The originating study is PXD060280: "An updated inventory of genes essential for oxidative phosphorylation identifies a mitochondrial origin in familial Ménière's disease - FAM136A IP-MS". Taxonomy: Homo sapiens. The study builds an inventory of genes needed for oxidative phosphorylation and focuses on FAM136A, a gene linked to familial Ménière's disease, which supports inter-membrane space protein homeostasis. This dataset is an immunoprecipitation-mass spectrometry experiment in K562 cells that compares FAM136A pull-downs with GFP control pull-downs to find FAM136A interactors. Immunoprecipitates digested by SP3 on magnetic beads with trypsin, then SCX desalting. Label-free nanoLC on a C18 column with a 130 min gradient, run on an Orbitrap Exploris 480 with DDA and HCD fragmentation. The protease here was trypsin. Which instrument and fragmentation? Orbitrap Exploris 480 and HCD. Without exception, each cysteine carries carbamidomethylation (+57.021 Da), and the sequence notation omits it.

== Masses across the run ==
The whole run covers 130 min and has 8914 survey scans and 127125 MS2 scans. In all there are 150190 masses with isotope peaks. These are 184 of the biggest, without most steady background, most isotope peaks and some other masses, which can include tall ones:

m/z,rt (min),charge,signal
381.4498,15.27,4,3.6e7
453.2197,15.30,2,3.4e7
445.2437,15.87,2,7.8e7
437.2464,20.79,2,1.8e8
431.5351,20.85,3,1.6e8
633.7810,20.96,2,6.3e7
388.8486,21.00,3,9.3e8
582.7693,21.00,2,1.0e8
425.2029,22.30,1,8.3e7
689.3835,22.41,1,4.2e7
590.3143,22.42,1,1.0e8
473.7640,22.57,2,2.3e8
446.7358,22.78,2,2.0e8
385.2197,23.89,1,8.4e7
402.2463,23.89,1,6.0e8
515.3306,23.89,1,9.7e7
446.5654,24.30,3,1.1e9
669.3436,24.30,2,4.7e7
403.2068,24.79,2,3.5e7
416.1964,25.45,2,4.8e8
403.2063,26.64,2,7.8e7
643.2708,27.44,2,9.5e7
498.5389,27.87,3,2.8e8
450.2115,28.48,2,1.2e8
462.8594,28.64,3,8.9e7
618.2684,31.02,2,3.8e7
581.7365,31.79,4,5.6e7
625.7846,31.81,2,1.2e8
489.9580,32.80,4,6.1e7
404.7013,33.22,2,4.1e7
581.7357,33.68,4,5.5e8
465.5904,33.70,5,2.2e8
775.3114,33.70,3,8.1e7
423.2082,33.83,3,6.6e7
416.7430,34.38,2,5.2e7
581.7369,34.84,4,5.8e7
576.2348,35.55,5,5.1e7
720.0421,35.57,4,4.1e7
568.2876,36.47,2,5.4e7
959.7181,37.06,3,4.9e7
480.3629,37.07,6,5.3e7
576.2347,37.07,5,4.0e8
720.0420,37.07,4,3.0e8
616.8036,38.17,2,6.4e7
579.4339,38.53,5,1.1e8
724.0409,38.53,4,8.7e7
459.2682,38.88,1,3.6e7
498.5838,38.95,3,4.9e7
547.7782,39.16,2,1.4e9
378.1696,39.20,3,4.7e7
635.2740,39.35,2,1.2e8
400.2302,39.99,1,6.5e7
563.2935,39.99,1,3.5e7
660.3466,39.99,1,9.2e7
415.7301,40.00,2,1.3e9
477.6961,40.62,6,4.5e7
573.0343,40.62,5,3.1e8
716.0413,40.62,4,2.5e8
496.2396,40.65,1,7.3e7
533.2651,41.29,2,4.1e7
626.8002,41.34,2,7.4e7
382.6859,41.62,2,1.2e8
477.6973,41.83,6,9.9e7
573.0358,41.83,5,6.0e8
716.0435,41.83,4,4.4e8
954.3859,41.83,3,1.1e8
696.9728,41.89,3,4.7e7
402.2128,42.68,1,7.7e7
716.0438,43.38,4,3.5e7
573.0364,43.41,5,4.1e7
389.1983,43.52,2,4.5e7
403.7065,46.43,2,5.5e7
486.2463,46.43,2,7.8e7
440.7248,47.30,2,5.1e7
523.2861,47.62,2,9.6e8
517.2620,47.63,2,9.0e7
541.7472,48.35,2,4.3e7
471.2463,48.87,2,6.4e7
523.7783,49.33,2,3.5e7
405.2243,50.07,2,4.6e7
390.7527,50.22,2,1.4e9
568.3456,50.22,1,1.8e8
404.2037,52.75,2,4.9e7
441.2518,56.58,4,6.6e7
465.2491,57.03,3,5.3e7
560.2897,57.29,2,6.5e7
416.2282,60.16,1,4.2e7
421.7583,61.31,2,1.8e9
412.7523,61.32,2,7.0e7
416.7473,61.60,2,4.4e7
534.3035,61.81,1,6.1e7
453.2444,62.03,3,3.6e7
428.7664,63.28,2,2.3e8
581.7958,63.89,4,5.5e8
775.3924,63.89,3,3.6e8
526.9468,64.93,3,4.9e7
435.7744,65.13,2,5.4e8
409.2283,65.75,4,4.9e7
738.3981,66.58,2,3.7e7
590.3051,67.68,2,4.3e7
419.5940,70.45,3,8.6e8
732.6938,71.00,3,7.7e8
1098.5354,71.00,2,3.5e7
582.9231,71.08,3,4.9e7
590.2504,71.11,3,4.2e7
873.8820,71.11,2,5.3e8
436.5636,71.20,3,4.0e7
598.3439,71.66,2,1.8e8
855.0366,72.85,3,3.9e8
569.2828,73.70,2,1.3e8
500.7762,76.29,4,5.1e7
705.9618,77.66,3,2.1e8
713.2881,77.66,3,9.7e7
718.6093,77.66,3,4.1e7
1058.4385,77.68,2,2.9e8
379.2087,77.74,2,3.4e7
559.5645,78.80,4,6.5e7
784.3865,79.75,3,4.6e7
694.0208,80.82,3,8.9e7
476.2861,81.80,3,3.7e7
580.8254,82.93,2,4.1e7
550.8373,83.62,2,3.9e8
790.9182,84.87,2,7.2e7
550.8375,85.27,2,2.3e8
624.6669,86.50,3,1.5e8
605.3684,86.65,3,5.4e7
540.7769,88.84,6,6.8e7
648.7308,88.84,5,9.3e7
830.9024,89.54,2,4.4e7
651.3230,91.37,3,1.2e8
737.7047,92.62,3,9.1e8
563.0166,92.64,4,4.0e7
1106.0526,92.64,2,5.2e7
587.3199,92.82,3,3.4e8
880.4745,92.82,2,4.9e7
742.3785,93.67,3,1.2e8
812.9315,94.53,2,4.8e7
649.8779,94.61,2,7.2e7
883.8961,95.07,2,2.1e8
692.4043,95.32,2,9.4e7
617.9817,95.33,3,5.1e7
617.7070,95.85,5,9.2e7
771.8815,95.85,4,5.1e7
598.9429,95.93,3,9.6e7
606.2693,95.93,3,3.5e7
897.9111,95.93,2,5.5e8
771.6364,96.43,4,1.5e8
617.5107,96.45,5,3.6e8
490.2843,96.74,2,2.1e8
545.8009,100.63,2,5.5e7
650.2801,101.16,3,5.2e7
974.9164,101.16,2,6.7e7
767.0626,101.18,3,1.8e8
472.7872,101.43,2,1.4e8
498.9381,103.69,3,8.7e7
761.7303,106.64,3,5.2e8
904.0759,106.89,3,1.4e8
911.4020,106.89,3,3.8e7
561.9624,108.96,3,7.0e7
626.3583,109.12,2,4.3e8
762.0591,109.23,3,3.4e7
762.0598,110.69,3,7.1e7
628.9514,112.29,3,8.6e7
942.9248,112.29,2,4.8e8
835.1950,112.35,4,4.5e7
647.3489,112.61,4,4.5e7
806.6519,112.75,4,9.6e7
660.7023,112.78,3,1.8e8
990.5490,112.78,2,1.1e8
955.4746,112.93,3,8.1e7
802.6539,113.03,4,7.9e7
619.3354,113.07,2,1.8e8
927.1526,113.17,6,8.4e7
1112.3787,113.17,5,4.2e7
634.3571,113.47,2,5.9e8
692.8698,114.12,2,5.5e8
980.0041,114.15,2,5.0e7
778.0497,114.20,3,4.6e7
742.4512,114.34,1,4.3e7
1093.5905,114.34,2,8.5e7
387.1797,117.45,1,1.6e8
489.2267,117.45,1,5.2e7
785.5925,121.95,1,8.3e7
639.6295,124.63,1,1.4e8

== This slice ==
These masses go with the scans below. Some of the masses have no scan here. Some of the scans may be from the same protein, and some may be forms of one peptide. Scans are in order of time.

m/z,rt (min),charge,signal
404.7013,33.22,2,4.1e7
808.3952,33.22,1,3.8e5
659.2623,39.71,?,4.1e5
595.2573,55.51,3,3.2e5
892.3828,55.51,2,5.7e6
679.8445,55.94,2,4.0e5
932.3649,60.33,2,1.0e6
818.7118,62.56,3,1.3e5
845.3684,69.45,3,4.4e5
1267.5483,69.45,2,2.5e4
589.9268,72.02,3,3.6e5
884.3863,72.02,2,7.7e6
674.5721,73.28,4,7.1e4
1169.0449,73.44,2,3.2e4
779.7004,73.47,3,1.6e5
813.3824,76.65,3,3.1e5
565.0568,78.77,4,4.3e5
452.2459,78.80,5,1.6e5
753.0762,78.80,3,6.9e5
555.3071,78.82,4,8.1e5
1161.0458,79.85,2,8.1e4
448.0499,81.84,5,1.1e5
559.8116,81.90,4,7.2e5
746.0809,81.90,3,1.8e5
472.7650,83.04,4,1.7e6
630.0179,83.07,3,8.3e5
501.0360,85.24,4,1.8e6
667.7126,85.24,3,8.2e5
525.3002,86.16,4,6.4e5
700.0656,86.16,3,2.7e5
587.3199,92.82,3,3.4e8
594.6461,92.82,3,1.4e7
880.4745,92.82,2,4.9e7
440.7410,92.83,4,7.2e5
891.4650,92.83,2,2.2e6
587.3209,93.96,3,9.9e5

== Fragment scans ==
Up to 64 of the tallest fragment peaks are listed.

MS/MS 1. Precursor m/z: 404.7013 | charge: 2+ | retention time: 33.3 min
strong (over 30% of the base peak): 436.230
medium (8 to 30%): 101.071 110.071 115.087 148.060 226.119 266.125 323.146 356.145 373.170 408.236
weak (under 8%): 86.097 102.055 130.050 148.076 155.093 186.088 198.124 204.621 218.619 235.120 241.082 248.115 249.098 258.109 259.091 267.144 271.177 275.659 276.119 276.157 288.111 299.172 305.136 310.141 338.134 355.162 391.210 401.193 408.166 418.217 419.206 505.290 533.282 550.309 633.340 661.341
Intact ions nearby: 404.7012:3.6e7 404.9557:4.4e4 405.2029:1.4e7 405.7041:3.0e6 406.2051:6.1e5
Interpreted peaks: y1+ +E at 148.060 | y2+ +Q at 276.119 | y3+ +P at 373.170 | b2+ +HQ at 266.125 | b3+ +G at 323.146 | b4+ +L at 436.230 | b4++ at 218.619 | b5+ +P at 533.282 | b5++ at 267.144 | b6+ +Q at 661.341 | y1-H2O+ at 130.050 | y2-H2O+ at 258.109 | y2-NH3+ at 259.091 | y3-H2O+ at 355.162 | y3-NH3+ at 356.145 | b2-H2O+ at 248.115 | b2-NH3+ at 249.098 | b3-H2O+ at 305.136 | b4-H2O+ at 418.217 | b4-NH3+ at 419.206 | a4+ at 408.236 | a5+ at 505.290 | QG internal at 186.088 | PQ-CO internal at 198.124 | PQ internal at 226.119 | QGL internal at 299.172 | imm(L/I) at 86.097 | imm(Q) at 101.071 | imm(E) at 102.055 | imm(H) at 110.071
Rank 1: HQGLPQE (very high)

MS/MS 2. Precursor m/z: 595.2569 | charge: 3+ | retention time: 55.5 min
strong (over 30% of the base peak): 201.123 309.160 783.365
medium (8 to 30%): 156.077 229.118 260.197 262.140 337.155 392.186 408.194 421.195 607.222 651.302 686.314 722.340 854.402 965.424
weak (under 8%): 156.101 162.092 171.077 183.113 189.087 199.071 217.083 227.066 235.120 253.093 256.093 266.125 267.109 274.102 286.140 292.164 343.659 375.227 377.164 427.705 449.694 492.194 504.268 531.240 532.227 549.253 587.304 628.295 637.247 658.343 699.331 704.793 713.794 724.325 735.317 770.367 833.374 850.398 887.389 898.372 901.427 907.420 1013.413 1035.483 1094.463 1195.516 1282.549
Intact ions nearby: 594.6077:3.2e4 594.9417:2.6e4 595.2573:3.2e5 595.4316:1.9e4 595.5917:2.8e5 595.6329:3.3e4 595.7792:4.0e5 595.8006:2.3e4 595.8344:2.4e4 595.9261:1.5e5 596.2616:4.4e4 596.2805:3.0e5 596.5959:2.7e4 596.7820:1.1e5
Interpreted peaks: y2+ +IK at 260.197 | y3+ +D at 375.227 | y4+ +E at 504.268 | y5+ +M[Oxidation] at 651.302 | y6+ +A at 722.340 | y7+ +Q at 850.398 | y8+ +D at 965.424 | y9+ +E at 1094.463 | y10+ +T at 1195.516 | y11+ +S at 1282.549 | b2+ +DI at 229.118 | b3+ +G at 286.140 | y5-CH4SO+ at 587.304 | y6-CH4SO+ at 658.343 | y7-NH3+ at 833.374 | y8-CH4SO+ at 901.427 | a2+ at 201.123 | GSE-H2O internal at 256.093 | GSE internal at 274.102
Rank 1: DIGSESTEDQAM[Oxidation]EDIK (very high)

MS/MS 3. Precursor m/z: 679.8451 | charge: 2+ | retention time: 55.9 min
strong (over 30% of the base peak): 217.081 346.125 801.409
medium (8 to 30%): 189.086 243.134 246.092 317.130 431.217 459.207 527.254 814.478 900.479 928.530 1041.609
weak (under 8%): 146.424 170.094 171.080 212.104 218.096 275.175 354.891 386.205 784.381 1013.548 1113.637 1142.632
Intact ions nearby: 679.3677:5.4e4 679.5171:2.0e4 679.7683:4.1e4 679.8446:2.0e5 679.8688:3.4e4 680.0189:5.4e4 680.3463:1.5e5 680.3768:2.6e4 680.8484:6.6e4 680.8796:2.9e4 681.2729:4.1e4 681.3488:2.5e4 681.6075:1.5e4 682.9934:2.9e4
Interpreted peaks: y2+ +QK at 275.175 | y7+ at 801.409 | y8+ +V at 900.479 | y9+ +I at 1013.548 | b2+ +SE at 217.081 | b3+ +E at 346.125 | b4+ +I at 459.207 | y3-H2O+ at 386.205 | y7-NH3+ at 784.381 | a2+ at 189.086 | a4+ at 431.217 | PN internal at 212.104 | EI internal at 243.134
Rank 1: SEEIVPNSVEQK (high)

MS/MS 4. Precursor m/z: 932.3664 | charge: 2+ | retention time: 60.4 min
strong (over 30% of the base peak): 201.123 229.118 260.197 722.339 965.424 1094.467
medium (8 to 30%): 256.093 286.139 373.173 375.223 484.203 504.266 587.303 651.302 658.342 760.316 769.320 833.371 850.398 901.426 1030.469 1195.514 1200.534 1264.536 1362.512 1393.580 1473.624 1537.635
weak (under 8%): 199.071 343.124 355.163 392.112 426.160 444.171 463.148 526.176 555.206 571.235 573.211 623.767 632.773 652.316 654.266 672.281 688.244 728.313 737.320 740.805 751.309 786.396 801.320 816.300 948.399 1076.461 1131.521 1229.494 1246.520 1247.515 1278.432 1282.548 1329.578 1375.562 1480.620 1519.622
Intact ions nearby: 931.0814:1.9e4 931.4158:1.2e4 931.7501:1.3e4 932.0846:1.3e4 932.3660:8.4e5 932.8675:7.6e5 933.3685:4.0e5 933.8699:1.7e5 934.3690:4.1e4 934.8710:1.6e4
Compared with scan 2, the neutral mass is about 79.97 Da heavier. Recurring here: that scan's y3+, y4+, y5+, y6+, y7+, y8+, y9+ and y10+. Moved by the same mass: scan 2's y11+ to 1362.512.
Interpreted peaks: y2+ +IK at 260.197 | y3+ +D at 375.223 | y4+ +E at 504.266 | y5+ +M[Oxidation] at 651.302 | y6+ +A at 722.339 | y7+ +Q at 850.398 | y8+ +D at 965.424 | y9+ +E at 1094.467 | y10+ +T at 1195.514 | y11+ +S[Phospho] at 1362.512 | b2+ +DI at 229.118 | b3+ +G at 286.139 | b4+ +S at 373.173 | y5-CH4SO+ at 587.303 | y6-CH4SO+ at 658.342 | y7-CH4SO+ at 786.396 | y7-NH3+ at 833.371 | y8-CH4SO+ at 901.426 | y8-NH3+ at 948.399 | y9-CH4SO+ at 1030.469 | y9-H2O+ at 1076.461 | y10-CH4SO+ at 1131.521 | y11-H3PO4+ at 1264.536 | y11-H3PO4++ at 632.773 | y12-H3PO4+ at 1393.580 | y13-H3PO4+ at 1480.620 | y13-H3PO4++ at 740.805 | y14-H3PO4+ at 1537.635 | y14-H3PO4++ at 769.320 | b4-H2O+ at 355.163 | b5-H2O+ at 484.203 | b6-H3PO4+ at 571.235 | b7-H3PO4+ at 672.281 | b8-H3PO4+ at 801.320 | a2+ at 201.123 | M[Oxidation]ED internal at 392.112 | EDQA internal at 444.171 | AM[Oxidation]ED internal at 463.148
Rank 1: DIGSES[Phospho]TEDQAM[Oxidation]EDIK (very high)

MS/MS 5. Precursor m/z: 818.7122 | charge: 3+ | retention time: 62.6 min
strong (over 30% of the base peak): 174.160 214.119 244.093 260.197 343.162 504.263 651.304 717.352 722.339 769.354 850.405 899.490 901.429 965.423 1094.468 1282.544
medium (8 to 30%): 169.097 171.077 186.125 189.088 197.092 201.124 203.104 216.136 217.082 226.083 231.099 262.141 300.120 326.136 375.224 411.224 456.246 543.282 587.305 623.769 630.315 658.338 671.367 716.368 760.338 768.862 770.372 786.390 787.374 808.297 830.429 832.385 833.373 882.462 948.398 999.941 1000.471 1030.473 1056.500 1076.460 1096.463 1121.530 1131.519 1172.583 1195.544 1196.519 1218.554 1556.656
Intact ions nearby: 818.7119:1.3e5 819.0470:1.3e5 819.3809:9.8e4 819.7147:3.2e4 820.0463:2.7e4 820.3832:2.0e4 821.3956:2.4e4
Against scan 2, this peptide measures about 670.37 Da heavier. Shared peaks include scan 2's y3+, y4+, y5+, y6+, y7+, y8+, y9+ and y11+. Shifted by that mass: that scan's b2+ to 899.490 (b8+ here).
Interpreted peaks: y2+ +IK at 260.197 | y3+ +D at 375.224 | y4+ +E at 504.263 | y5+ +M[Oxidation] at 651.304 | y6+ +A at 722.339 | y7+ +Q at 850.405 | y8+ +D at 965.423 | y9+ +E at 1094.468 | y11+ +ST at 1282.544 | y18++ at 999.941 | y19++ +L at 1056.500 | b2+ +VN at 214.119 | b3+ +E at 343.162 | b4+ +L at 456.246 | b5+ +S at 543.282 | b6+ +K at 671.367 | b7+ +D at 786.390 | b8+ +I at 899.490 | b11+ +GSE at 1172.583 | b12++ +S at 630.315 | y5-CH4SO+ at 587.305 | y6-CH4SO+ at 658.338 | y7-H2O+ at 832.385 | y7-NH3+ at 833.373 | y8-CH4SO+ at 901.429 | y8-NH3+ at 948.398 | y9-CH4SO+ at 1030.473 | y9-H2O+ at 1076.460 | y10-CH4SO+ at 1131.519 | y11-CH4SO+ at 1218.554 | b2-NH3+ at 197.092 | b3-NH3+ at 326.136 | b8-NH3+ at 882.462 | a2+ at 186.125 | ST-H2O internal at 171.077 | ST internal at 189.088 | LS internal at 201.124 | TE-CO internal at 203.104 | SK internal at 216.136 | SE internal at 217.082 | NE-H2O internal at 226.083 | TE internal at 231.099 | NE internal at 244.093
Rank 1: VNELSKDIGSESTEDQAM[Oxidation]EDIK (very high)

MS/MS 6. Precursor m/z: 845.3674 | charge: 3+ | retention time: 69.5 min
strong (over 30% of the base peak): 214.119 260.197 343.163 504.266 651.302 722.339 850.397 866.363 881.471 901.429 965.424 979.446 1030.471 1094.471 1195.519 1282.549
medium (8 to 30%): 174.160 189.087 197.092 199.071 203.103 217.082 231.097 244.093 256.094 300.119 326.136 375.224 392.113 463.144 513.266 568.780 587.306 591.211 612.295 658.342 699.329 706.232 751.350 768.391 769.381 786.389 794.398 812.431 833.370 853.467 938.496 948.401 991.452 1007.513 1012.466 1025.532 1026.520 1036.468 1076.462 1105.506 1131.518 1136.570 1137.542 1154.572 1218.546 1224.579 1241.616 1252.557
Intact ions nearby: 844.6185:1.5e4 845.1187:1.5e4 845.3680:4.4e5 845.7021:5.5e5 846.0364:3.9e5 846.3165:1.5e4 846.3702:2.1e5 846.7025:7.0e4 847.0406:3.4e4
Relative to scan 5, this peptide measures about 79.97 Da heavier. The peaks in common include that scan's y3+, y4+, y5+, y6+, y7+, y8+, y9+ and y11+. Shifted by that mass: that scan's b6+ to 751.350, b7+ to 866.363, b8+ to 979.446, b11+ to 1252.557.
Interpreted peaks: y2+ +IK at 260.197 | y3+ +D at 375.224 | y4+ +E at 504.266 | y5+ +M[Oxidation] at 651.302 | y6+ +A at 722.339 | y7+ +Q at 850.397 | y8+ +D at 965.424 | y9+ +E at 1094.471 | y10+ +T at 1195.519 | y11+ +S at 1282.549 | b2+ +VN at 214.119 | b3+ +E at 343.163 | b6+ +LS[Phospho]K at 751.350 | b7+ +D at 866.363 | b8+ +I at 979.446 | b9+ +G at 1036.468 | b11+ +SE at 1252.557 | y5-CH4SO+ at 587.306 | y6-CH4SO+ at 658.342 | y7-NH3+ at 833.370 | y8-CH4SO+ at 901.429 | y8-NH3+ at 948.401 | y9-CH4SO+ at 1030.471 | y9-H2O+ at 1076.462 | y10-CH4SO+ at 1131.518 | y11-CH4SO+ at 1218.546 | b2-NH3+ at 197.092 | b3-NH3+ at 326.136 | b7-H3PO4+ at 768.391 | b8-H3PO4+ at 881.471 | b9-H3PO4+ at 938.496 | b10-H3PO4+ at 1025.532 | b10-H2O+ at 1105.506 | b10-H3PO4++ at 513.266 | b11-H3PO4+ at 1154.572 | b12-H3PO4+ at 1241.616 | ST internal at 189.087 | SE-H2O internal at 199.071 | TE-CO internal at 203.103 | SE internal at 217.082 | TE internal at 231.097 | NE internal at 244.093 | M[Oxidation]ED internal at 392.113
Rank 1: VNELS[Phospho]KDIGSESTEDQAM[Oxidation]EDIK (very high)

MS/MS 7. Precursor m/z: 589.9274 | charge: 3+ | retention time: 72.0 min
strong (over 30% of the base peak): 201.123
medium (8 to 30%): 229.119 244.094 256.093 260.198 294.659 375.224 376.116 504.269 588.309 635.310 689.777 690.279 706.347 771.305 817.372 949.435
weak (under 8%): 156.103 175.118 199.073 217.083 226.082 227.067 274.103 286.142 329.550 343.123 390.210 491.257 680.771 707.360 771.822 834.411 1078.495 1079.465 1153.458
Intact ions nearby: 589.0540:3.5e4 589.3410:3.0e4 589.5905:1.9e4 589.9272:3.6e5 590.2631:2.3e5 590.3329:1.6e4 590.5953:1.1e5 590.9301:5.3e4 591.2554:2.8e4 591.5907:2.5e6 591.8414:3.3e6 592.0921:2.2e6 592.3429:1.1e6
Compared with scan 2, the neutral mass is about 15.99 Da lighter. Shared peaks include that scan's b2+, b3+, y2+, y3+ and y4+. Moved by the same mass: scan 2's y5+ to 635.310, y6+ to 706.347, y7+ to 834.411, y8+ to 949.435.
Interpreted peaks: y2+ +IK at 260.198 | y3+ +D at 375.224 | y4+ +E at 504.269 | y5+ +M at 635.310 | y6+ +A at 706.347 | y7+ +Q at 834.411 | y8+ +D at 949.435 | b2+ +DI at 229.119 | b3+ +G at 286.142 | y7-NH3+ at 817.372 | a2+ at 201.123 | SE-H2O internal at 199.073 | SE internal at 217.083 | DQ internal at 244.094 | GSE-H2O internal at 256.093 | GSE internal at 274.103 | MED internal at 376.116
Rank 1: DIGSESTEDQAMEDIK (very high)

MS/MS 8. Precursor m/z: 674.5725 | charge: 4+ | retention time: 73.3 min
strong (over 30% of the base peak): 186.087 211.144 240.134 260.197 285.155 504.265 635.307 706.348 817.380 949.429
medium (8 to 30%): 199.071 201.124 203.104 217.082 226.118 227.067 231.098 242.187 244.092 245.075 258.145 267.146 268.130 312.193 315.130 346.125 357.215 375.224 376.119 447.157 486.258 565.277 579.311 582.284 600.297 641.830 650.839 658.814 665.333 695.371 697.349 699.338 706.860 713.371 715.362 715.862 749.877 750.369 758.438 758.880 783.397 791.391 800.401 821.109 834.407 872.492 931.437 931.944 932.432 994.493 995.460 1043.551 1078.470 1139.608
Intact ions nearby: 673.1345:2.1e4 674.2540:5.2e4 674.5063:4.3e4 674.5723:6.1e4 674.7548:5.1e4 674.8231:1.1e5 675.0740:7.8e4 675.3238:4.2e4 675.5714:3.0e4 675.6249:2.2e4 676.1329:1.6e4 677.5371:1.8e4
Relative to scan 7, the neutral mass is about 927.50 Da heavier. Recurring here: scan 7's y2+, y3+, y4+, y5+, y6+, y7+ and y8+.
Interpreted peaks: y2+ +IK at 260.197 | y3+ +D at 375.224 | y4+ +E at 504.265 | y5+ +M at 635.307 | y6+ +A at 706.348 | y7+ +Q at 834.407 | y8+ +D at 949.429 | y9+ +E at 1078.470 | y19+++ at 699.338 | b2+ +EK at 258.145 | b3+ +V at 357.215 | b5+ +NE at 600.297 | b6+ +L at 713.371 | b7+ +S at 800.401 | b9+ +KD at 1043.551 | b12++ +IGS at 650.839 | b13++ +E at 715.362 | b14++ +S at 758.880 | b17++ +TED at 931.437 | b18++ +Q at 995.460 | y2-H2O+ at 242.187 | y4-H2O+ at 486.258 | y7-NH3+ at 817.380 | b2-H2O+ at 240.134 | b5-H2O+ at 582.284 | b6-H2O+ at 695.371 | b7-NH3+ at 783.397 | b10-NH3+ at 1139.608 | b12-H2O++ at 641.830 | b13-NH3++ at 706.860 | b14-H2O++ at 749.877 | b14-NH3++ at 750.369 | SE-H2O internal at 199.071 | LS internal at 201.124 | TE-CO internal at 203.104 | SE internal at 217.082 | ED-H2O internal at 227.067 | TE internal at 231.098 | NE internal at 244.092 | ED internal at 245.075 | DQA internal at 315.130 | TED internal at 346.125 | MED internal at 376.119 | AMED internal at 447.157 | b13++ M+1 at 715.862 | b17++ M+1 at 931.944
Rank 1: EKVNELSKDIGSESTEDQAMEDIK (very high)

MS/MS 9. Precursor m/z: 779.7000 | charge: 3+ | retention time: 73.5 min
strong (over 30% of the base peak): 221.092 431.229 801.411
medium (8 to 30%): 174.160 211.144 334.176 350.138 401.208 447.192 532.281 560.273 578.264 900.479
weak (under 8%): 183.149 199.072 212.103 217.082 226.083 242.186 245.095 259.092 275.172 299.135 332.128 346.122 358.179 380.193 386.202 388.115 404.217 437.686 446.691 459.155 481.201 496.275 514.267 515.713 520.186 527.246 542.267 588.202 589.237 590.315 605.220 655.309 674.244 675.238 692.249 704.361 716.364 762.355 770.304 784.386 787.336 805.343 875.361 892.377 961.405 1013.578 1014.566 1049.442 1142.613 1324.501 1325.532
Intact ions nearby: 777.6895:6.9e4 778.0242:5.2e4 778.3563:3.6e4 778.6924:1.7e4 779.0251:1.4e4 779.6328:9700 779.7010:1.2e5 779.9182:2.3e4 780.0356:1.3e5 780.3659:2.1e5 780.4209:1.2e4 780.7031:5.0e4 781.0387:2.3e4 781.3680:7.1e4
Compared with scan 3, the neutral mass is about 978.40 Da heavier. Shared peaks include scan 3's y2+, y7+ and y8+. Shifted by that mass: scan 3's b3+ to 1324.501 (b12+ here).
Interpreted peaks: y2+ +QK at 275.172 | y3+ +E at 404.217 | y5+ +SV at 590.315 | y6+ +N at 704.361 | y7+ +P at 801.411 | y7++ at 401.208 | y8+ +V at 900.479 | y9+ +I at 1013.578 | y10+ +E at 1142.613 | b5+ at 605.220 | b6+ +S at 692.249 | b7+ +I at 805.343 | b8+ +S at 892.377 | b12+ at 1324.501 | y3-H2O+ at 386.202 | y7-NH3+ at 784.386 | b2-CH4SO+ at 212.103 | b3-NH3+ at 388.115 | b4-NH3+ at 459.155 | b5-NH3+ at 588.202 | b6-H2O+ at 674.244 | b6-NH3+ at 675.238 | b7-H2O+ at 787.336 | b8-NH3+ at 875.361 | b9-H2O+ at 961.405 | PNS internal at 299.135 | PNSVE internal at 527.246 | PNSVEQ internal at 655.309
Rank 1: QM[Oxidation]EAESISSSEEIVPNSVEQK (very high)

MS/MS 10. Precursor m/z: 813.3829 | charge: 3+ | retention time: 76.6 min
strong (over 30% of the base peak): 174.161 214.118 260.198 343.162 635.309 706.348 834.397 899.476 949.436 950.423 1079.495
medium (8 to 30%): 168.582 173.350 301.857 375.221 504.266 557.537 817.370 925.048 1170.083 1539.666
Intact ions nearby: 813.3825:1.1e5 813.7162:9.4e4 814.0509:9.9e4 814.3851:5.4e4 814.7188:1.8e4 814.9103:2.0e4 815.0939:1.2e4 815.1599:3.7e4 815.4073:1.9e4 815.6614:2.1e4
Relative to scan 5, the neutral mass is about 15.99 Da lighter. Recurring here: that scan's b2+, b3+, b8+, y2+, y3+ and y4+. Shifted by that mass: scan 5's y5+ to 635.309, y6+ to 706.348, y7+ to 834.397, y8+ to 949.436.
Interpreted peaks: y2+ +IK at 260.198 | y3+ +D at 375.221 | y4+ +E at 504.266 | y5+ +M at 635.309 | y6+ +A at 706.348 | y7+ +Q at 834.397 | y8+ +D at 949.436 | y14+ at 1539.666 | b2+ +VN at 214.118 | b3+ +E at 343.162 | b8+ at 899.476 | y7-NH3+ at 817.370
Rank 1: VNELSKDIGSESTEDQAMEDIK (high)

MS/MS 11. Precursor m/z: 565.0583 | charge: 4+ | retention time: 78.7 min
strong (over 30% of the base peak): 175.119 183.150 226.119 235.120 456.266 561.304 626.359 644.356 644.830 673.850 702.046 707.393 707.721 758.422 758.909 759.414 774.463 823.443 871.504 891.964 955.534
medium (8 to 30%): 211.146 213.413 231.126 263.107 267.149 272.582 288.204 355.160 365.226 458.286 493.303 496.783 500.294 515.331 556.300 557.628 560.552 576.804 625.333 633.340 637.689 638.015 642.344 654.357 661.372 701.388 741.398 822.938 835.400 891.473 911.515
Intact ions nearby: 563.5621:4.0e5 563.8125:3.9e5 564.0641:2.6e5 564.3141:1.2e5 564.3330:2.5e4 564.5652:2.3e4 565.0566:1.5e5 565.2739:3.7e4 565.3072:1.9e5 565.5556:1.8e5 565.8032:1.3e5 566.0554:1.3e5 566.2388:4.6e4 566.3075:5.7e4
Interpreted peaks: no ion series assigned
Rank 1: unassigned

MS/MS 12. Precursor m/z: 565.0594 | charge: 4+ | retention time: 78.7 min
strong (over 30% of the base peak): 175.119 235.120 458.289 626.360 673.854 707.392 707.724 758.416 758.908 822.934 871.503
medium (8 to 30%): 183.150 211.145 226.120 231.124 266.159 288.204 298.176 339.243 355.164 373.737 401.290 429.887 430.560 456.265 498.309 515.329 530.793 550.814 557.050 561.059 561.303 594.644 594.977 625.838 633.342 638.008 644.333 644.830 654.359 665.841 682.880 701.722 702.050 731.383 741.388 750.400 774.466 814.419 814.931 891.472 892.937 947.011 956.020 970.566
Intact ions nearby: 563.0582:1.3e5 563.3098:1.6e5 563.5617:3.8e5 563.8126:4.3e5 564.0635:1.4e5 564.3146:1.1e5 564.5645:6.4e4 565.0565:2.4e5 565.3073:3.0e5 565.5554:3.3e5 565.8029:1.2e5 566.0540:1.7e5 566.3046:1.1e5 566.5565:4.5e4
Interpreted peaks: y1+ +R at 175.119 | y2+ +L at 288.204 | y3+ +L at 401.290 | y4+ +N at 515.329 | y6+ +NE at 758.416 | y7+ +L at 871.503 | y8+ +V at 970.566 | y9++ +E[Cation:Na] at 561.303 | y11++ +PQ at 673.854 | y13++ +GL at 758.908 | y14++ +Q at 822.934 | y15++ +H at 891.472 | y15+++ at 594.644 | y18+++ +PIK at 707.392 | y18++++ at 530.793 | b2+ +HP at 235.120 | b8++ at 456.265 | b11++ +PQE[Cation:Na] at 644.333 | b11+++ at 429.887 | b13++ +VL at 750.400 | y4-NH3+ at 498.309 | y5-H2O+ at 626.360 | y6-NH3+ at 741.388 | y14-NH3++ at 814.419 | y16-NH3++ at 947.011 | b4-H2O+ at 458.289 | b5-H2O++ at 298.176 | PI-CO internal at 183.150 | PI internal at 211.145 | PQ internal at 226.120 | y15+++ M+1 at 594.977 | b11++ M+1 at 644.830 | y18+++ M+1 at 707.724
Rank 1: HPIKHQGLPQEVLNENLLR plus a sodium ion in place of a proton (+21.982 Da), site not determined (high)

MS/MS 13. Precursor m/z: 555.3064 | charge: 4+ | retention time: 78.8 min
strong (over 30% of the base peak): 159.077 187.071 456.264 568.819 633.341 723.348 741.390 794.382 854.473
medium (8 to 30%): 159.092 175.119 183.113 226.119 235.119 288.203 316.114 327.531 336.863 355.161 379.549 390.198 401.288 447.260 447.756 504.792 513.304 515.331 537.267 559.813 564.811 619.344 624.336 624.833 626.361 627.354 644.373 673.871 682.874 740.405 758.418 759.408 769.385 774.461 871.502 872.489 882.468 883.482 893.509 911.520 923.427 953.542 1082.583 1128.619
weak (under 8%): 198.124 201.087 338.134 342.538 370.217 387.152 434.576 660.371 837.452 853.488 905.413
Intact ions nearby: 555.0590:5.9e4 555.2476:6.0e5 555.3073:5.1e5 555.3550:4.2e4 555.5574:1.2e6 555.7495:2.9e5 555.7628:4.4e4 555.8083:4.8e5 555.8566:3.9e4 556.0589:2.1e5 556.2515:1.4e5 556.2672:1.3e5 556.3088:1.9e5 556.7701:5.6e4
Against scan 12, the neutral mass is about 39.01 Da lighter. Shared peaks include that scan's b2+, b8++, y1+, y2+, y3+ and y4+.
Interpreted peaks: y1+ +R at 175.119 | y2+ +L at 288.203 | y3+ +L at 401.288 | y4+ +N at 515.331 | y5+ +E at 644.373 | y6+ +N[Ammonia-loss] at 741.390 | y7+ +L at 854.473 | y8+ +V at 953.542 | y9+ +E at 1082.583 | b2+ +HP at 235.119 | b8+ at 911.520 | b8++ at 456.264 | b9++ +P at 504.792 | b9+++ at 336.863 | b10++ +Q at 568.819 | b10+++ at 379.549 | b11++ +E at 633.341 | b12++ +V at 682.874 | y5-H2O+ at 626.361 | y7-NH3+ at 837.452 | b8-H2O+ at 893.509 | b8-H2O++ at 447.260 | b10-H2O++ at 559.813 | b11-NH3++ at 624.833 | b12-H2O++ at 673.871 | PQ-CO internal at 198.124 | PQ internal at 226.119 | PQE internal at 355.161
Rank 1: HPIKHQGLPQEVLN[Ammonia-loss]ENLLR (moderate)

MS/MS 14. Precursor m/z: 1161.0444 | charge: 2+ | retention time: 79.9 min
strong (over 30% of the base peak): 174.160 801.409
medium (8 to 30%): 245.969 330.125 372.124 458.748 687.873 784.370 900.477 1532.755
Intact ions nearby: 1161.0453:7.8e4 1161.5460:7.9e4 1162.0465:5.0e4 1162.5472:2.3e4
Interpreted peaks: y7+ at 801.409 | y8+ +V at 900.477 | y14+ at 1532.755 | y7-NH3+ at 784.370 | b3-NH3+ at 372.124
Rank 1: QMEAESISSSEEIVPNSVEQK (low)

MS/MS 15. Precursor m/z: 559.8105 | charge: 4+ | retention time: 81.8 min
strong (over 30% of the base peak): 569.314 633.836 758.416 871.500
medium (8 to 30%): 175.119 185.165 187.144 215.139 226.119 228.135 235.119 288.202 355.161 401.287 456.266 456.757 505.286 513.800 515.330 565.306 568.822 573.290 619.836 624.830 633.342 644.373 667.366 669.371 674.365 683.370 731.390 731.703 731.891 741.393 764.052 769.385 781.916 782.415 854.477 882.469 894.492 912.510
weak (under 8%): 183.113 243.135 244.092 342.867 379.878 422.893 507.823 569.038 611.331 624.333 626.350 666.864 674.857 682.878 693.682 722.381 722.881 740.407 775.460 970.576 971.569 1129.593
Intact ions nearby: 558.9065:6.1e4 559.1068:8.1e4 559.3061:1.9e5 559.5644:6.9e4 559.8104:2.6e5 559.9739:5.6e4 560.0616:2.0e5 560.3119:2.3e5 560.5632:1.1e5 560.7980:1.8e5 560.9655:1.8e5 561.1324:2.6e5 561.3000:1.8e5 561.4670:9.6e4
Relative to scan 12, the neutral mass is about 21.00 Da lighter. Shared peaks include that scan's b2+, y1+, y2+, y3+, y4+, y6+, y7+ and y8+. Moved by the same mass, divided by the ion's charge: scan 12's b11++ to 633.836, b11+++ to 422.893.
Interpreted peaks: y1+ +R at 175.119 | y2+ +L at 288.202 | y3+ +L at 401.287 | y4+ +N at 515.330 | y5+ +E at 644.373 | y6+ +N at 758.416 | y7+ +L at 871.500 | y8+ +V at 970.576 | b2+ +HP at 235.119 | b8+ at 912.510 | b8++ at 456.757 | b9++ +P at 505.286 | b10++ +Q at 569.314 | b10+++ at 379.878 | b11++ +E at 633.836 | b11+++ at 422.893 | b12++ +V at 683.370 | y6-H2O+ at 740.407 | y6-NH3+ at 741.393 | y7-NH3+ at 854.477 | b8-H2O+ at 894.492 | b11-H2O++ at 624.830 | b12-H2O++ at 674.365 | b12-NH3++ at 674.857 | b13-NH3++ at 731.390 | PQ internal at 226.119 | LN internal at 228.135 | NE internal at 244.092 | PQE internal at 355.161 | b13-NH3++ M+1 at 731.891
Rank 1: HPIKHQ[Deamidated]GLPQEVLNENLLR (high)

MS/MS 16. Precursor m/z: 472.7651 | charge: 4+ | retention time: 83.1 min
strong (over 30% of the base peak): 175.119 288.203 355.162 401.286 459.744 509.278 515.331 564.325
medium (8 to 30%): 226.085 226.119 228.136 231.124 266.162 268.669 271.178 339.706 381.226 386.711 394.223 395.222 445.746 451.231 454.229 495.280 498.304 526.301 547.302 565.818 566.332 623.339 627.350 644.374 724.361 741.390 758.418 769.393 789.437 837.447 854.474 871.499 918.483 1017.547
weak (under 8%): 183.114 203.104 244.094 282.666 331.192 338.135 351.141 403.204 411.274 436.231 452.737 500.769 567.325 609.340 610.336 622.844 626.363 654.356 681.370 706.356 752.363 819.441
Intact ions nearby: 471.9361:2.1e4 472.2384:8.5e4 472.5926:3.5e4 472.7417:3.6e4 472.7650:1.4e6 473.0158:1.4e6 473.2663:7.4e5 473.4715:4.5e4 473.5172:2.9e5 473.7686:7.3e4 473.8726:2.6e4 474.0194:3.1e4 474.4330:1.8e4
Compared with scan 15, this peptide measures about 348.18 Da lighter. Recurring here: that scan's y1+, y2+, y3+, y4+, y5+, y6+ and y7+. Moved by the same mass, divided by the ion's charge: that scan's b8+ to 564.325 (b5+ here), b8++ to 282.666 (b5++ here), b9++ to 331.192 (b6++ here), b10++ to 395.222 (b7++ here), b11++ to 459.744 (b8++ here).
Interpreted peaks: y1+ +R at 175.119 | y2+ +L at 288.203 | y3+ +L at 401.286 | y4+ +N at 515.331 | y5+ +E at 644.374 | y6+ +N at 758.418 | y7+ +L at 871.499 | b2+ +KH at 266.162 | b3+ +Q at 394.223 | b5+ +GL at 564.325 | b5++ at 282.666 | b6++ +P at 331.192 | b7+ +Q at 789.437 | b7++ at 395.222 | b8+ +E at 918.483 | b8++ at 459.744 | b9+ +V at 1017.547 | b9++ at 509.278 | b10++ +L at 565.818 | b11++ +N at 622.844 | y2-NH3+ at 271.178 | y4-NH3+ at 498.304 | y5-H2O+ at 626.363 | y5-NH3+ at 627.350 | y6-NH3+ at 741.390 | y7-NH3+ at 854.474 | y11-NH3++ at 654.356 | b5-NH3+ at 547.302 | b7-NH3++ at 386.711 | b8-NH3++ at 451.231 | b9-NH3++ at 500.769 | NE-H2O internal at 226.085 | PQ internal at 226.119 | LN internal at 228.136 | NE internal at 244.094 | PQE internal at 355.162 | HQGL internal at 436.231 | PQEV internal at 454.229
Rank 1: KHQGLPQEVLNENLLR (very high)

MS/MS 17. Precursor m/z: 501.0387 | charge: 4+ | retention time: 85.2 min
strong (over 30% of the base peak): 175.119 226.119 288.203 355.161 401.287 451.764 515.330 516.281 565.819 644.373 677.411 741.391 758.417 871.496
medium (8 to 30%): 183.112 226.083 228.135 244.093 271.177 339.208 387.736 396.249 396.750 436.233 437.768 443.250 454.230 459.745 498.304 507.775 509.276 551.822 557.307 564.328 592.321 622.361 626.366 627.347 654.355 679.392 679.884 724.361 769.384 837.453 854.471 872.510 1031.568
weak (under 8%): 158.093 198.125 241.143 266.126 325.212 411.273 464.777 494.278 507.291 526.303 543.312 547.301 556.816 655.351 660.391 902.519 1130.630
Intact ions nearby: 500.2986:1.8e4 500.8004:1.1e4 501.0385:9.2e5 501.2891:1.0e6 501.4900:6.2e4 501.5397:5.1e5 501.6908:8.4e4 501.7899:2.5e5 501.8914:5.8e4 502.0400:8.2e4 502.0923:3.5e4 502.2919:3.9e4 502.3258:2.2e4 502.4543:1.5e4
Relative to scan 16, the neutral mass is about 113.09 Da heavier. Shared peaks include that scan's y1+, y2+, y3+, y4+, y5+, y6+ and y7+. Shifted by that mass, divided by the ion's charge: that scan's b5+ to 677.411 (b6+ here), b5++ to 339.208 (b6++ here), b6++ to 387.736 (b7++ here), b7+ to 902.519 (b8+ here), b7++ to 451.764 (b8++ here).
Interpreted peaks: y1+ +R at 175.119 | y2+ +L at 288.203 | y3+ +L at 401.287 | y4+ +N at 515.330 | y5+ +E at 644.373 | y6+ +N at 758.417 | y7+ +L at 871.496 | b5+ at 564.328 | b6+ +L at 677.411 | b6++ at 339.208 | b7++ +P at 387.736 | b8+ +Q at 902.519 | b8++ at 451.764 | b9+ +E at 1031.568 | b9++ at 516.281 | b10+ +V at 1130.630 | b10++ at 565.819 | b11++ +L at 622.361 | y1-NH3+ at 158.093 | y2-NH3+ at 271.177 | y4-NH3+ at 498.304 | y5-H2O+ at 626.366 | y5-NH3+ at 627.347 | y6-NH3+ at 741.391 | y7-NH3+ at 854.471 | y11-NH3++ at 654.355 | b5-NH3+ at 547.301 | b8-NH3++ at 443.250 | b9-NH3++ at 507.775 | b10-H2O++ at 556.816 | b10-NH3++ at 557.307 | PQ-CO internal at 198.125 | NE-H2O internal at 226.083 | PQ internal at 226.119 | LN internal at 228.135 | NE internal at 244.093 | HQ internal at 266.126 | PQE internal at 355.161 | HQGL internal at 436.233 | PQEV internal at 454.230
Rank 1: IKHQGLPQEVLNENLLR (very high)

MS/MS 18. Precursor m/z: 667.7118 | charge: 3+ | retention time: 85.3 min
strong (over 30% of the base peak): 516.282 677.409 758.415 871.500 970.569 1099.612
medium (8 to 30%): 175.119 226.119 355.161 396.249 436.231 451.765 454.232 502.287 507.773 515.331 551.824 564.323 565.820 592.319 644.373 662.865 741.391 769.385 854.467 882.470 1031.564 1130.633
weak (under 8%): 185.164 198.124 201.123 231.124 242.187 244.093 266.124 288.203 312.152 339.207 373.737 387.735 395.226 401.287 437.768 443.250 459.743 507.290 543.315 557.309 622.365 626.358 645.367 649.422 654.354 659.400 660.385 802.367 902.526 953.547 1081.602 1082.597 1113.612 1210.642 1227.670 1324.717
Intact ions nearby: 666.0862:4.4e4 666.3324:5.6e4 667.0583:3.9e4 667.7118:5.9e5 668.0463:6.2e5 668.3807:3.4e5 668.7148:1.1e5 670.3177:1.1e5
The same neutral mass as scan 17, in a different charge state and at about the same time. The peaks in common include that scan's b11++, y1+, y2+, y3+, y4+, y5+, y6+ and y7+.
Interpreted peaks: y1+ +R at 175.119 | y2+ +L at 288.203 | y3+ +L at 401.287 | y4+ +N at 515.331 | y5+ +E at 644.373 | y6+ +N at 758.415 | y7+ +L at 871.500 | y8+ +V at 970.569 | y9+ +E at 1099.612 | y10+ +Q at 1227.670 | y11+ +P at 1324.717 | y11++ at 662.865 | b2+ +IK at 242.187 | b5+ +HQG at 564.323 | b6+ +L at 677.409 | b6++ at 339.207 | b7++ +P at 387.735 | b8+ +Q at 902.526 | b8++ at 451.765 | b9+ +E at 1031.564 | b9++ at 516.282 | b10+ +V at 1130.633 | b10++ at 565.820 | b11++ +L at 622.365 | y5-H2O+ at 626.358 | y6-NH3+ at 741.391 | y7-NH3+ at 854.467 | y8-NH3+ at 953.547 | y9-H2O+ at 1081.602 | y10-NH3+ at 1210.642 | y11-NH3++ at 654.354 | b6-H2O+ at 659.400 | b6-NH3+ at 660.385 | b8-NH3++ at 443.250 | b9-NH3++ at 507.773 | b10-NH3+ at 1113.612 | b10-NH3++ at 557.309 | PQ-CO internal at 198.124 | PQ internal at 226.119 | NE internal at 244.093 | HQ internal at 266.124 | PQE internal at 355.161 | HQGL internal at 436.231 | PQEV internal at 454.232
Rank 1: IKHQGLPQEVLNENLLR (very high)

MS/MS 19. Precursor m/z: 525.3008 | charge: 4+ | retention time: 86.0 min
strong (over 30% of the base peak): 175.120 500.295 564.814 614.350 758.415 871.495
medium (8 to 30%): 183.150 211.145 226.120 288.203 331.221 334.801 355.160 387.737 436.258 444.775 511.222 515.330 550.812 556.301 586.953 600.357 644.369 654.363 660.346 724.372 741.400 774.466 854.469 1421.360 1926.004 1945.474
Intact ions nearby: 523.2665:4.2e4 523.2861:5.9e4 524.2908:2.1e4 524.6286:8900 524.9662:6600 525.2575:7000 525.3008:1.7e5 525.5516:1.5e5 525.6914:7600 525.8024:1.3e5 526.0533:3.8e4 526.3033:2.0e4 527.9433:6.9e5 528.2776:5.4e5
Relative to scan 17, the neutral mass is about 97.05 Da heavier. Recurring here: that scan's y1+, y2+, y4+, y5+, y6+ and y7+. Moved by the same mass, divided by the ion's charge: that scan's b6+ to 774.466 (b7+ here), b6++ to 387.737 (b7++ here), b7++ to 436.258 (b8++ here), b8++ to 500.295 (b9++ here), b9++ to 564.814 (b10++ here).
Interpreted peaks: y1+ +R at 175.120 | y2+ +L at 288.203 | y4+ +NL at 515.330 | y5+ +E at 644.369 | y6+ +N at 758.415 | y7+ +L at 871.495 | b2+ +PI at 211.145 | b7+ at 774.466 | b7++ at 387.737 | b8++ +P at 436.258 | b9++ +Q at 500.295 | b10++ +E at 564.814 | b11++ +V at 614.350 | y6-NH3+ at 741.400 | y7-NH3+ at 854.469 | y11-NH3++ at 654.363 | b10-NH3++ at 556.301 | a2+ at 183.150 | PQ internal at 226.120 | PQE internal at 355.160
Rank 1: PIKHQGLPQEVLNENLLR (very high)

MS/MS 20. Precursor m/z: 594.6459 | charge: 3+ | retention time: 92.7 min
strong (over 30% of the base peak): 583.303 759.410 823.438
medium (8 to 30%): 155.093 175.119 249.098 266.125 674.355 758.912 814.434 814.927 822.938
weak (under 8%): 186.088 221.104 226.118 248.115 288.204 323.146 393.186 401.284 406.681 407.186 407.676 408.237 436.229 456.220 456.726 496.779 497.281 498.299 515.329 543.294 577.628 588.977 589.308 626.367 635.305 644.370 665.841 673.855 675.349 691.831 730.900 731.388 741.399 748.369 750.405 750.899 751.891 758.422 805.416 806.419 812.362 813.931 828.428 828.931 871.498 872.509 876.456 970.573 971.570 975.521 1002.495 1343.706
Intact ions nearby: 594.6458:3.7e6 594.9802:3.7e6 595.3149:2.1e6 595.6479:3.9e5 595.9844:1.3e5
Compared with scan 12, the neutral mass is about 475.29 Da lighter. Shared peaks include that scan's y3+, y4+, y6+, y7+, y8+, y11++, y13++ and y14++. Shifted by that mass, divided by the ion's charge: scan 12's b11++ to 406.681 (b7++ here).
Interpreted peaks: y1+ +R at 175.119 | y2+ +L at 288.204 | y3+ +L at 401.284 | y4+ +N at 515.329 | y5+ +E at 644.370 | y6+ +N at 758.422 | y7+ +L at 871.498 | y8+ +V at 970.573 | y11++ +PQE[Cation:Na] at 673.855 | y13++ +GL at 758.912 | y14++ +Q at 822.938 | b2+ +HQ at 266.125 | b3+ +G at 323.146 | b4+ +L at 436.229 | b7+ +PQE[Cation:Na] at 812.362 | b7++ at 406.681 | b8++ +V at 456.220 | y4-NH3+ at 498.299 | y5-H2O+ at 626.367 | y6-NH3+ at 741.399 | y13-NH3++ at 750.405 | y14-H2O++ at 813.931 | y14-NH3++ at 814.434 | b2-H2O+ at 248.115 | b2-NH3+ at 249.098 | a4+ at 408.237 | precursor-NH3+++ at 588.977 | y7+ M+1 at 872.509
Rank 1: HQGLPQEVLNENLLR with a sodium ion in place of a proton (+21.982 Da) (unlocalised) (high)

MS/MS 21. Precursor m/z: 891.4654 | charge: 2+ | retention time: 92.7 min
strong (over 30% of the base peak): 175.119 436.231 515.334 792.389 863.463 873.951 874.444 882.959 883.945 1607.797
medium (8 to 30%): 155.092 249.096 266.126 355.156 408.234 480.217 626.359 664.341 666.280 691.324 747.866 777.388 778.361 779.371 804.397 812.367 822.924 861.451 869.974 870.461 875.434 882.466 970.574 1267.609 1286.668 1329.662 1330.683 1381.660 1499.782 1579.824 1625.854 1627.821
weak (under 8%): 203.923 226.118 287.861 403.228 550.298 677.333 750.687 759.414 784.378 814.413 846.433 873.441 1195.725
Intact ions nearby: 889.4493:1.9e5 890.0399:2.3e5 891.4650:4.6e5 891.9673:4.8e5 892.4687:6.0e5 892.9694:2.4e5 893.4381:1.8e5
The same neutral mass as scan 20, in a different charge state and at about the same time. Recurring here: that scan's b2+, b4+, b7+, y1+, y4+, y8+ and y14++.
Interpreted peaks: y1+ +R at 175.119 | y4+ +NLL at 515.334 | y8+ at 970.574 | y14++ at 822.924 | b2+ +HQ at 266.126 | b4+ +GL at 436.231 | b7+ +PQE[Cation:Na] at 812.367 | b11+ at 1267.609 | b12+ +N at 1381.660 | b12++ at 691.324 | b13++ +L at 747.866 | b14+ +L at 1607.797 | b14++ at 804.397 | y5-H2O+ at 626.359 | y11-NH3+ at 1329.662 | y13-NH3+ at 1499.782 | y14-NH3+ at 1627.821 | y14-NH3++ at 814.413 | b2-NH3+ at 249.096 | a4+ at 408.234 | a14+ at 1579.824 | precursor-H2O++ at 882.466 | precursor-NH3++ at 882.959 | PQ internal at 226.118
Rank 1: HQGLPQEVLNENLLR and a sodium ion in place of a proton (+21.982 Da), position not fixed by the fragments (high)

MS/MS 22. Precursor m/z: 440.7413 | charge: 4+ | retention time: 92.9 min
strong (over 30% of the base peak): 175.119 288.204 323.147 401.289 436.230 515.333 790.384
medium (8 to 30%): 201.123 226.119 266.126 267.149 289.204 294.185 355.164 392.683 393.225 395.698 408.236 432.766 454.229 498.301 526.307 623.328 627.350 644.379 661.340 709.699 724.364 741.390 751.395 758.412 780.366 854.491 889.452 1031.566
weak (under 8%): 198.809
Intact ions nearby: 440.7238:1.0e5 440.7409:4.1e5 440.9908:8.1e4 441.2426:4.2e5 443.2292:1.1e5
Against scan 20, this peptide measures about 21.98 Da lighter. Shared peaks include scan 20's b3+, b4+, y1+, y2+, y3+, y4+, y5+ and y6+. Moved by the same mass, divided by the ion's charge: scan 20's b7+ to 790.384, b7++ to 395.698.
Interpreted peaks: y1+ +R at 175.119 | y2+ +L at 288.204 | y3+ +L at 401.289 | y4+ +N at 515.333 | y5+ +E at 644.379 | y6+ +N at 758.412 | b2+ +HQ at 266.126 | b3+ +G at 323.147 | b4+ +L at 436.230 | b5++ +P at 267.149 | b6+ +Q at 661.340 | b7+ +E at 790.384 | b7++ at 395.698 | b8+ +V at 889.452 | y4-NH3+ at 498.301 | y5-NH3+ at 627.350 | y6-NH3+ at 741.390 | a4+ at 408.236 | PQ internal at 226.119 | PQE internal at 355.164 | PQEV internal at 454.229
Rank 1: HQGLPQEVLNENLLR (very high)

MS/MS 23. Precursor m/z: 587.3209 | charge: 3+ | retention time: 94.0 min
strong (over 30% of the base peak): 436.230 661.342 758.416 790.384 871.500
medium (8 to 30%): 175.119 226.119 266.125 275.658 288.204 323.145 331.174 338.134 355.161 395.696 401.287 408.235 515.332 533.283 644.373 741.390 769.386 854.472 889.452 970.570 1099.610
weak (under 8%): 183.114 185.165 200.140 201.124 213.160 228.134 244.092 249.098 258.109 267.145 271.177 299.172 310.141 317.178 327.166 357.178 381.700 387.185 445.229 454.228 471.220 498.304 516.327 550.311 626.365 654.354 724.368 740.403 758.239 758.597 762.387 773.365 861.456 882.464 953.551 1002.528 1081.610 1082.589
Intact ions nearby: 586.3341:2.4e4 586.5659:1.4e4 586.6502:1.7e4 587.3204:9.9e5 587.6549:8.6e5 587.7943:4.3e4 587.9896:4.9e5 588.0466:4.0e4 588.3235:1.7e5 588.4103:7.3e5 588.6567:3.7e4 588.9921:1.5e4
The same neutral mass as scan 22, at another charge. The peaks in common include scan 22's b7++, b8+, y1+, y2+, y3+, y4+, y5+ and y6+.
Interpreted peaks: y1+ +R at 175.119 | y2+ +L at 288.204 | y3+ +L at 401.287 | y4+ +N at 515.332 | y5+ +E at 644.373 | y6+ +N at 758.416 | y7+ +L at 871.500 | y8+ +V at 970.570 | y9+ +E at 1099.610 | y9++ at 550.311 | b2+ +HQ at 266.125 | b3+ +G at 323.145 | b4+ +L at 436.230 | b5+ +P at 533.283 | b5++ at 267.145 | b6+ +Q at 661.342 | b6++ at 331.174 | b7+ +E at 790.384 | b7++ at 395.696 | b8+ +V at 889.452 | b8++ at 445.229 | b9+ +L at 1002.528 | y2-NH3+ at 271.177 | y4-NH3+ at 498.304 | y5-H2O+ at 626.365 | y6-H2O+ at 740.403 | y6-NH3+ at 741.390 | y7-NH3+ at 854.472 | y9-NH3+ at 1082.589 | y11-NH3++ at 654.354 | b2-NH3+ at 249.098 | b7-NH3+ at 773.365 | b7-NH3++ at 387.185 | a4+ at 408.235 | a7+ at 762.387 | a8+ at 861.456 | VL-CO internal at 185.165 | LN-CO internal at 200.140 | VL internal at 213.160 | PQ internal at 226.119 | LN internal at 228.134 | NE internal at 244.092 | QE internal at 258.109 | QGL internal at 299.172 | PQE internal at 355.161 | QEV internal at 357.178 | PQEV internal at 454.228 | LNEN internal at 471.220
Rank 1: HQGLPQEVLNENLLR (very high)

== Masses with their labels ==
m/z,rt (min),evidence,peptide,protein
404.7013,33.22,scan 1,HQGLPQE,"CSN1S1 of Bos taurus, a contaminant"
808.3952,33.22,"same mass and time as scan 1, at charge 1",HQGLPQE,"CSN1S1 of Bos taurus, a contaminant"
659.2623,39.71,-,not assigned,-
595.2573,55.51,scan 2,DIGSESTEDQAM[Oxidation]EDIK,"CSN1S1 of Bos taurus, a contaminant"
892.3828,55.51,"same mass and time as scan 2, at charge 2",DIGSESTEDQAM[Oxidation]EDIK,"CSN1S1 of Bos taurus, a contaminant"
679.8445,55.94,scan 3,SEEIVPNSVEQK,"CSN1S1 of Bos taurus, a contaminant"
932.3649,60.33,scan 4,DIGSES[Phospho]TEDQAM[Oxidation]EDIK,"CSN1S1 of Bos taurus, a contaminant"
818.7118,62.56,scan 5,VNELSKDIGSESTEDQAM[Oxidation]EDIK,"CSN1S1 of Bos taurus, a contaminant"
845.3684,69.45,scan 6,VNELS[Phospho]KDIGSESTEDQAM[Oxidation]EDIK,"CSN1S1 of Bos taurus, a contaminant"
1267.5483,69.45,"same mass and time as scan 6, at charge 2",VNELS[Phospho]KDIGSESTEDQAM[Oxidation]EDIK,"CSN1S1 of Bos taurus, a contaminant"
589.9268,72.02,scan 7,DIGSESTEDQAMEDIK,"CSN1S1 of Bos taurus, a contaminant"
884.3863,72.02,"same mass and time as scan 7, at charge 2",DIGSESTEDQAMEDIK,"CSN1S1 of Bos taurus, a contaminant"
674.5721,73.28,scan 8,EKVNELSKDIGSESTEDQAMEDIK,"CSN1S1 of Bos taurus, a contaminant"
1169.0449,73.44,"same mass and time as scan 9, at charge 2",QM[Oxidation]EAESISSSEEIVPNSVEQK,"CSN1S1 of Bos taurus, a contaminant"
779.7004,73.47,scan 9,QM[Oxidation]EAESISSSEEIVPNSVEQK,"CSN1S1 of Bos taurus, a contaminant"
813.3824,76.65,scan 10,VNELSKDIGSESTEDQAMEDIK,"CSN1S1 of Bos taurus, a contaminant"
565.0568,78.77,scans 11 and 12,"HPIKHQGLPQEVLNENLLR, carrying a sodium ion in place of a proton (+21.982 Da) at an undetermined site","CSN1S1 of Bos taurus, a contaminant"
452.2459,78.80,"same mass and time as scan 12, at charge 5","HPIKHQGLPQEVLNENLLR plus a sodium ion in place of a proton (+21.982 Da), site not determined","CSN1S1 of Bos taurus, a contaminant"
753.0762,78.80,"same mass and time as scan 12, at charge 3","HPIKHQGLPQEVLNENLLR plus a sodium ion in place of a proton (+21.982 Da), site not determined","CSN1S1 of Bos taurus, a contaminant"
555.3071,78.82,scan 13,HPIKHQGLPQEVLN[Ammonia-loss]ENLLR (uncertain),"CSN1S1 of Bos taurus, a contaminant, if the peptide is right"
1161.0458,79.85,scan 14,QMEAESISSSEEIVPNSVEQK (uncertain),"CSN1S1 of Bos taurus, a contaminant, if the peptide is right"
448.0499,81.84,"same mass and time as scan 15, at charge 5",HPIKHQ[Deamidated]GLPQEVLNENLLR,"CSN1S1 of Bos taurus, a contaminant"
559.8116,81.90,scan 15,HPIKHQ[Deamidated]GLPQEVLNENLLR,"CSN1S1 of Bos taurus, a contaminant"
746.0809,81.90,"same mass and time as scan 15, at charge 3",HPIKHQ[Deamidated]GLPQEVLNENLLR,"CSN1S1 of Bos taurus, a contaminant"
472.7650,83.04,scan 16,KHQGLPQEVLNENLLR,"CSN1S1 of Bos taurus, a contaminant"
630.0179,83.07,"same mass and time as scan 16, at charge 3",KHQGLPQEVLNENLLR,"CSN1S1 of Bos taurus, a contaminant"
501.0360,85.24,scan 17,IKHQGLPQEVLNENLLR,"CSN1S1 of Bos taurus, a contaminant"
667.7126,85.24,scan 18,IKHQGLPQEVLNENLLR,"CSN1S1 of Bos taurus, a contaminant"
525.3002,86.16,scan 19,PIKHQGLPQEVLNENLLR,"CSN1S1 of Bos taurus, a contaminant"
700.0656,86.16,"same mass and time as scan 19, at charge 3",PIKHQGLPQEVLNENLLR,"CSN1S1 of Bos taurus, a contaminant"
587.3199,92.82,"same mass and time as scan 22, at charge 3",HQGLPQEVLNENLLR,"CSN1S1 of Bos taurus, a contaminant"
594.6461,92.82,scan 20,HQGLPQEVLNENLLR + a sodium ion in place of a proton (+21.982 Da) (site open),"CSN1S1 of Bos taurus, a contaminant"
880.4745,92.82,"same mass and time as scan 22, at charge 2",HQGLPQEVLNENLLR,"CSN1S1 of Bos taurus, a contaminant"
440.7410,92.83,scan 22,HQGLPQEVLNENLLR,"CSN1S1 of Bos taurus, a contaminant"
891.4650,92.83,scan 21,"HQGLPQEVLNENLLR, carrying a sodium ion in place of a proton (+21.982 Da) at an undetermined site","CSN1S1 of Bos taurus, a contaminant"
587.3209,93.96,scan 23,HQGLPQEVLNENLLR,"CSN1S1 of Bos taurus, a contaminant"

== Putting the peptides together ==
- Scans 1, 2, 3, 4, 5, 6, 7, 8, 9, 10, 12, 15, 16, 17, 18, 19, 20, 21, 22 and 23: 11 peptides of Alpha-S1-casein (CSN1S1, P02662, Bos taurus), a common contaminant. These scans cover residues 19-37 and 50-94 of its 214 residues. Scans 13 and 14 may belong here too.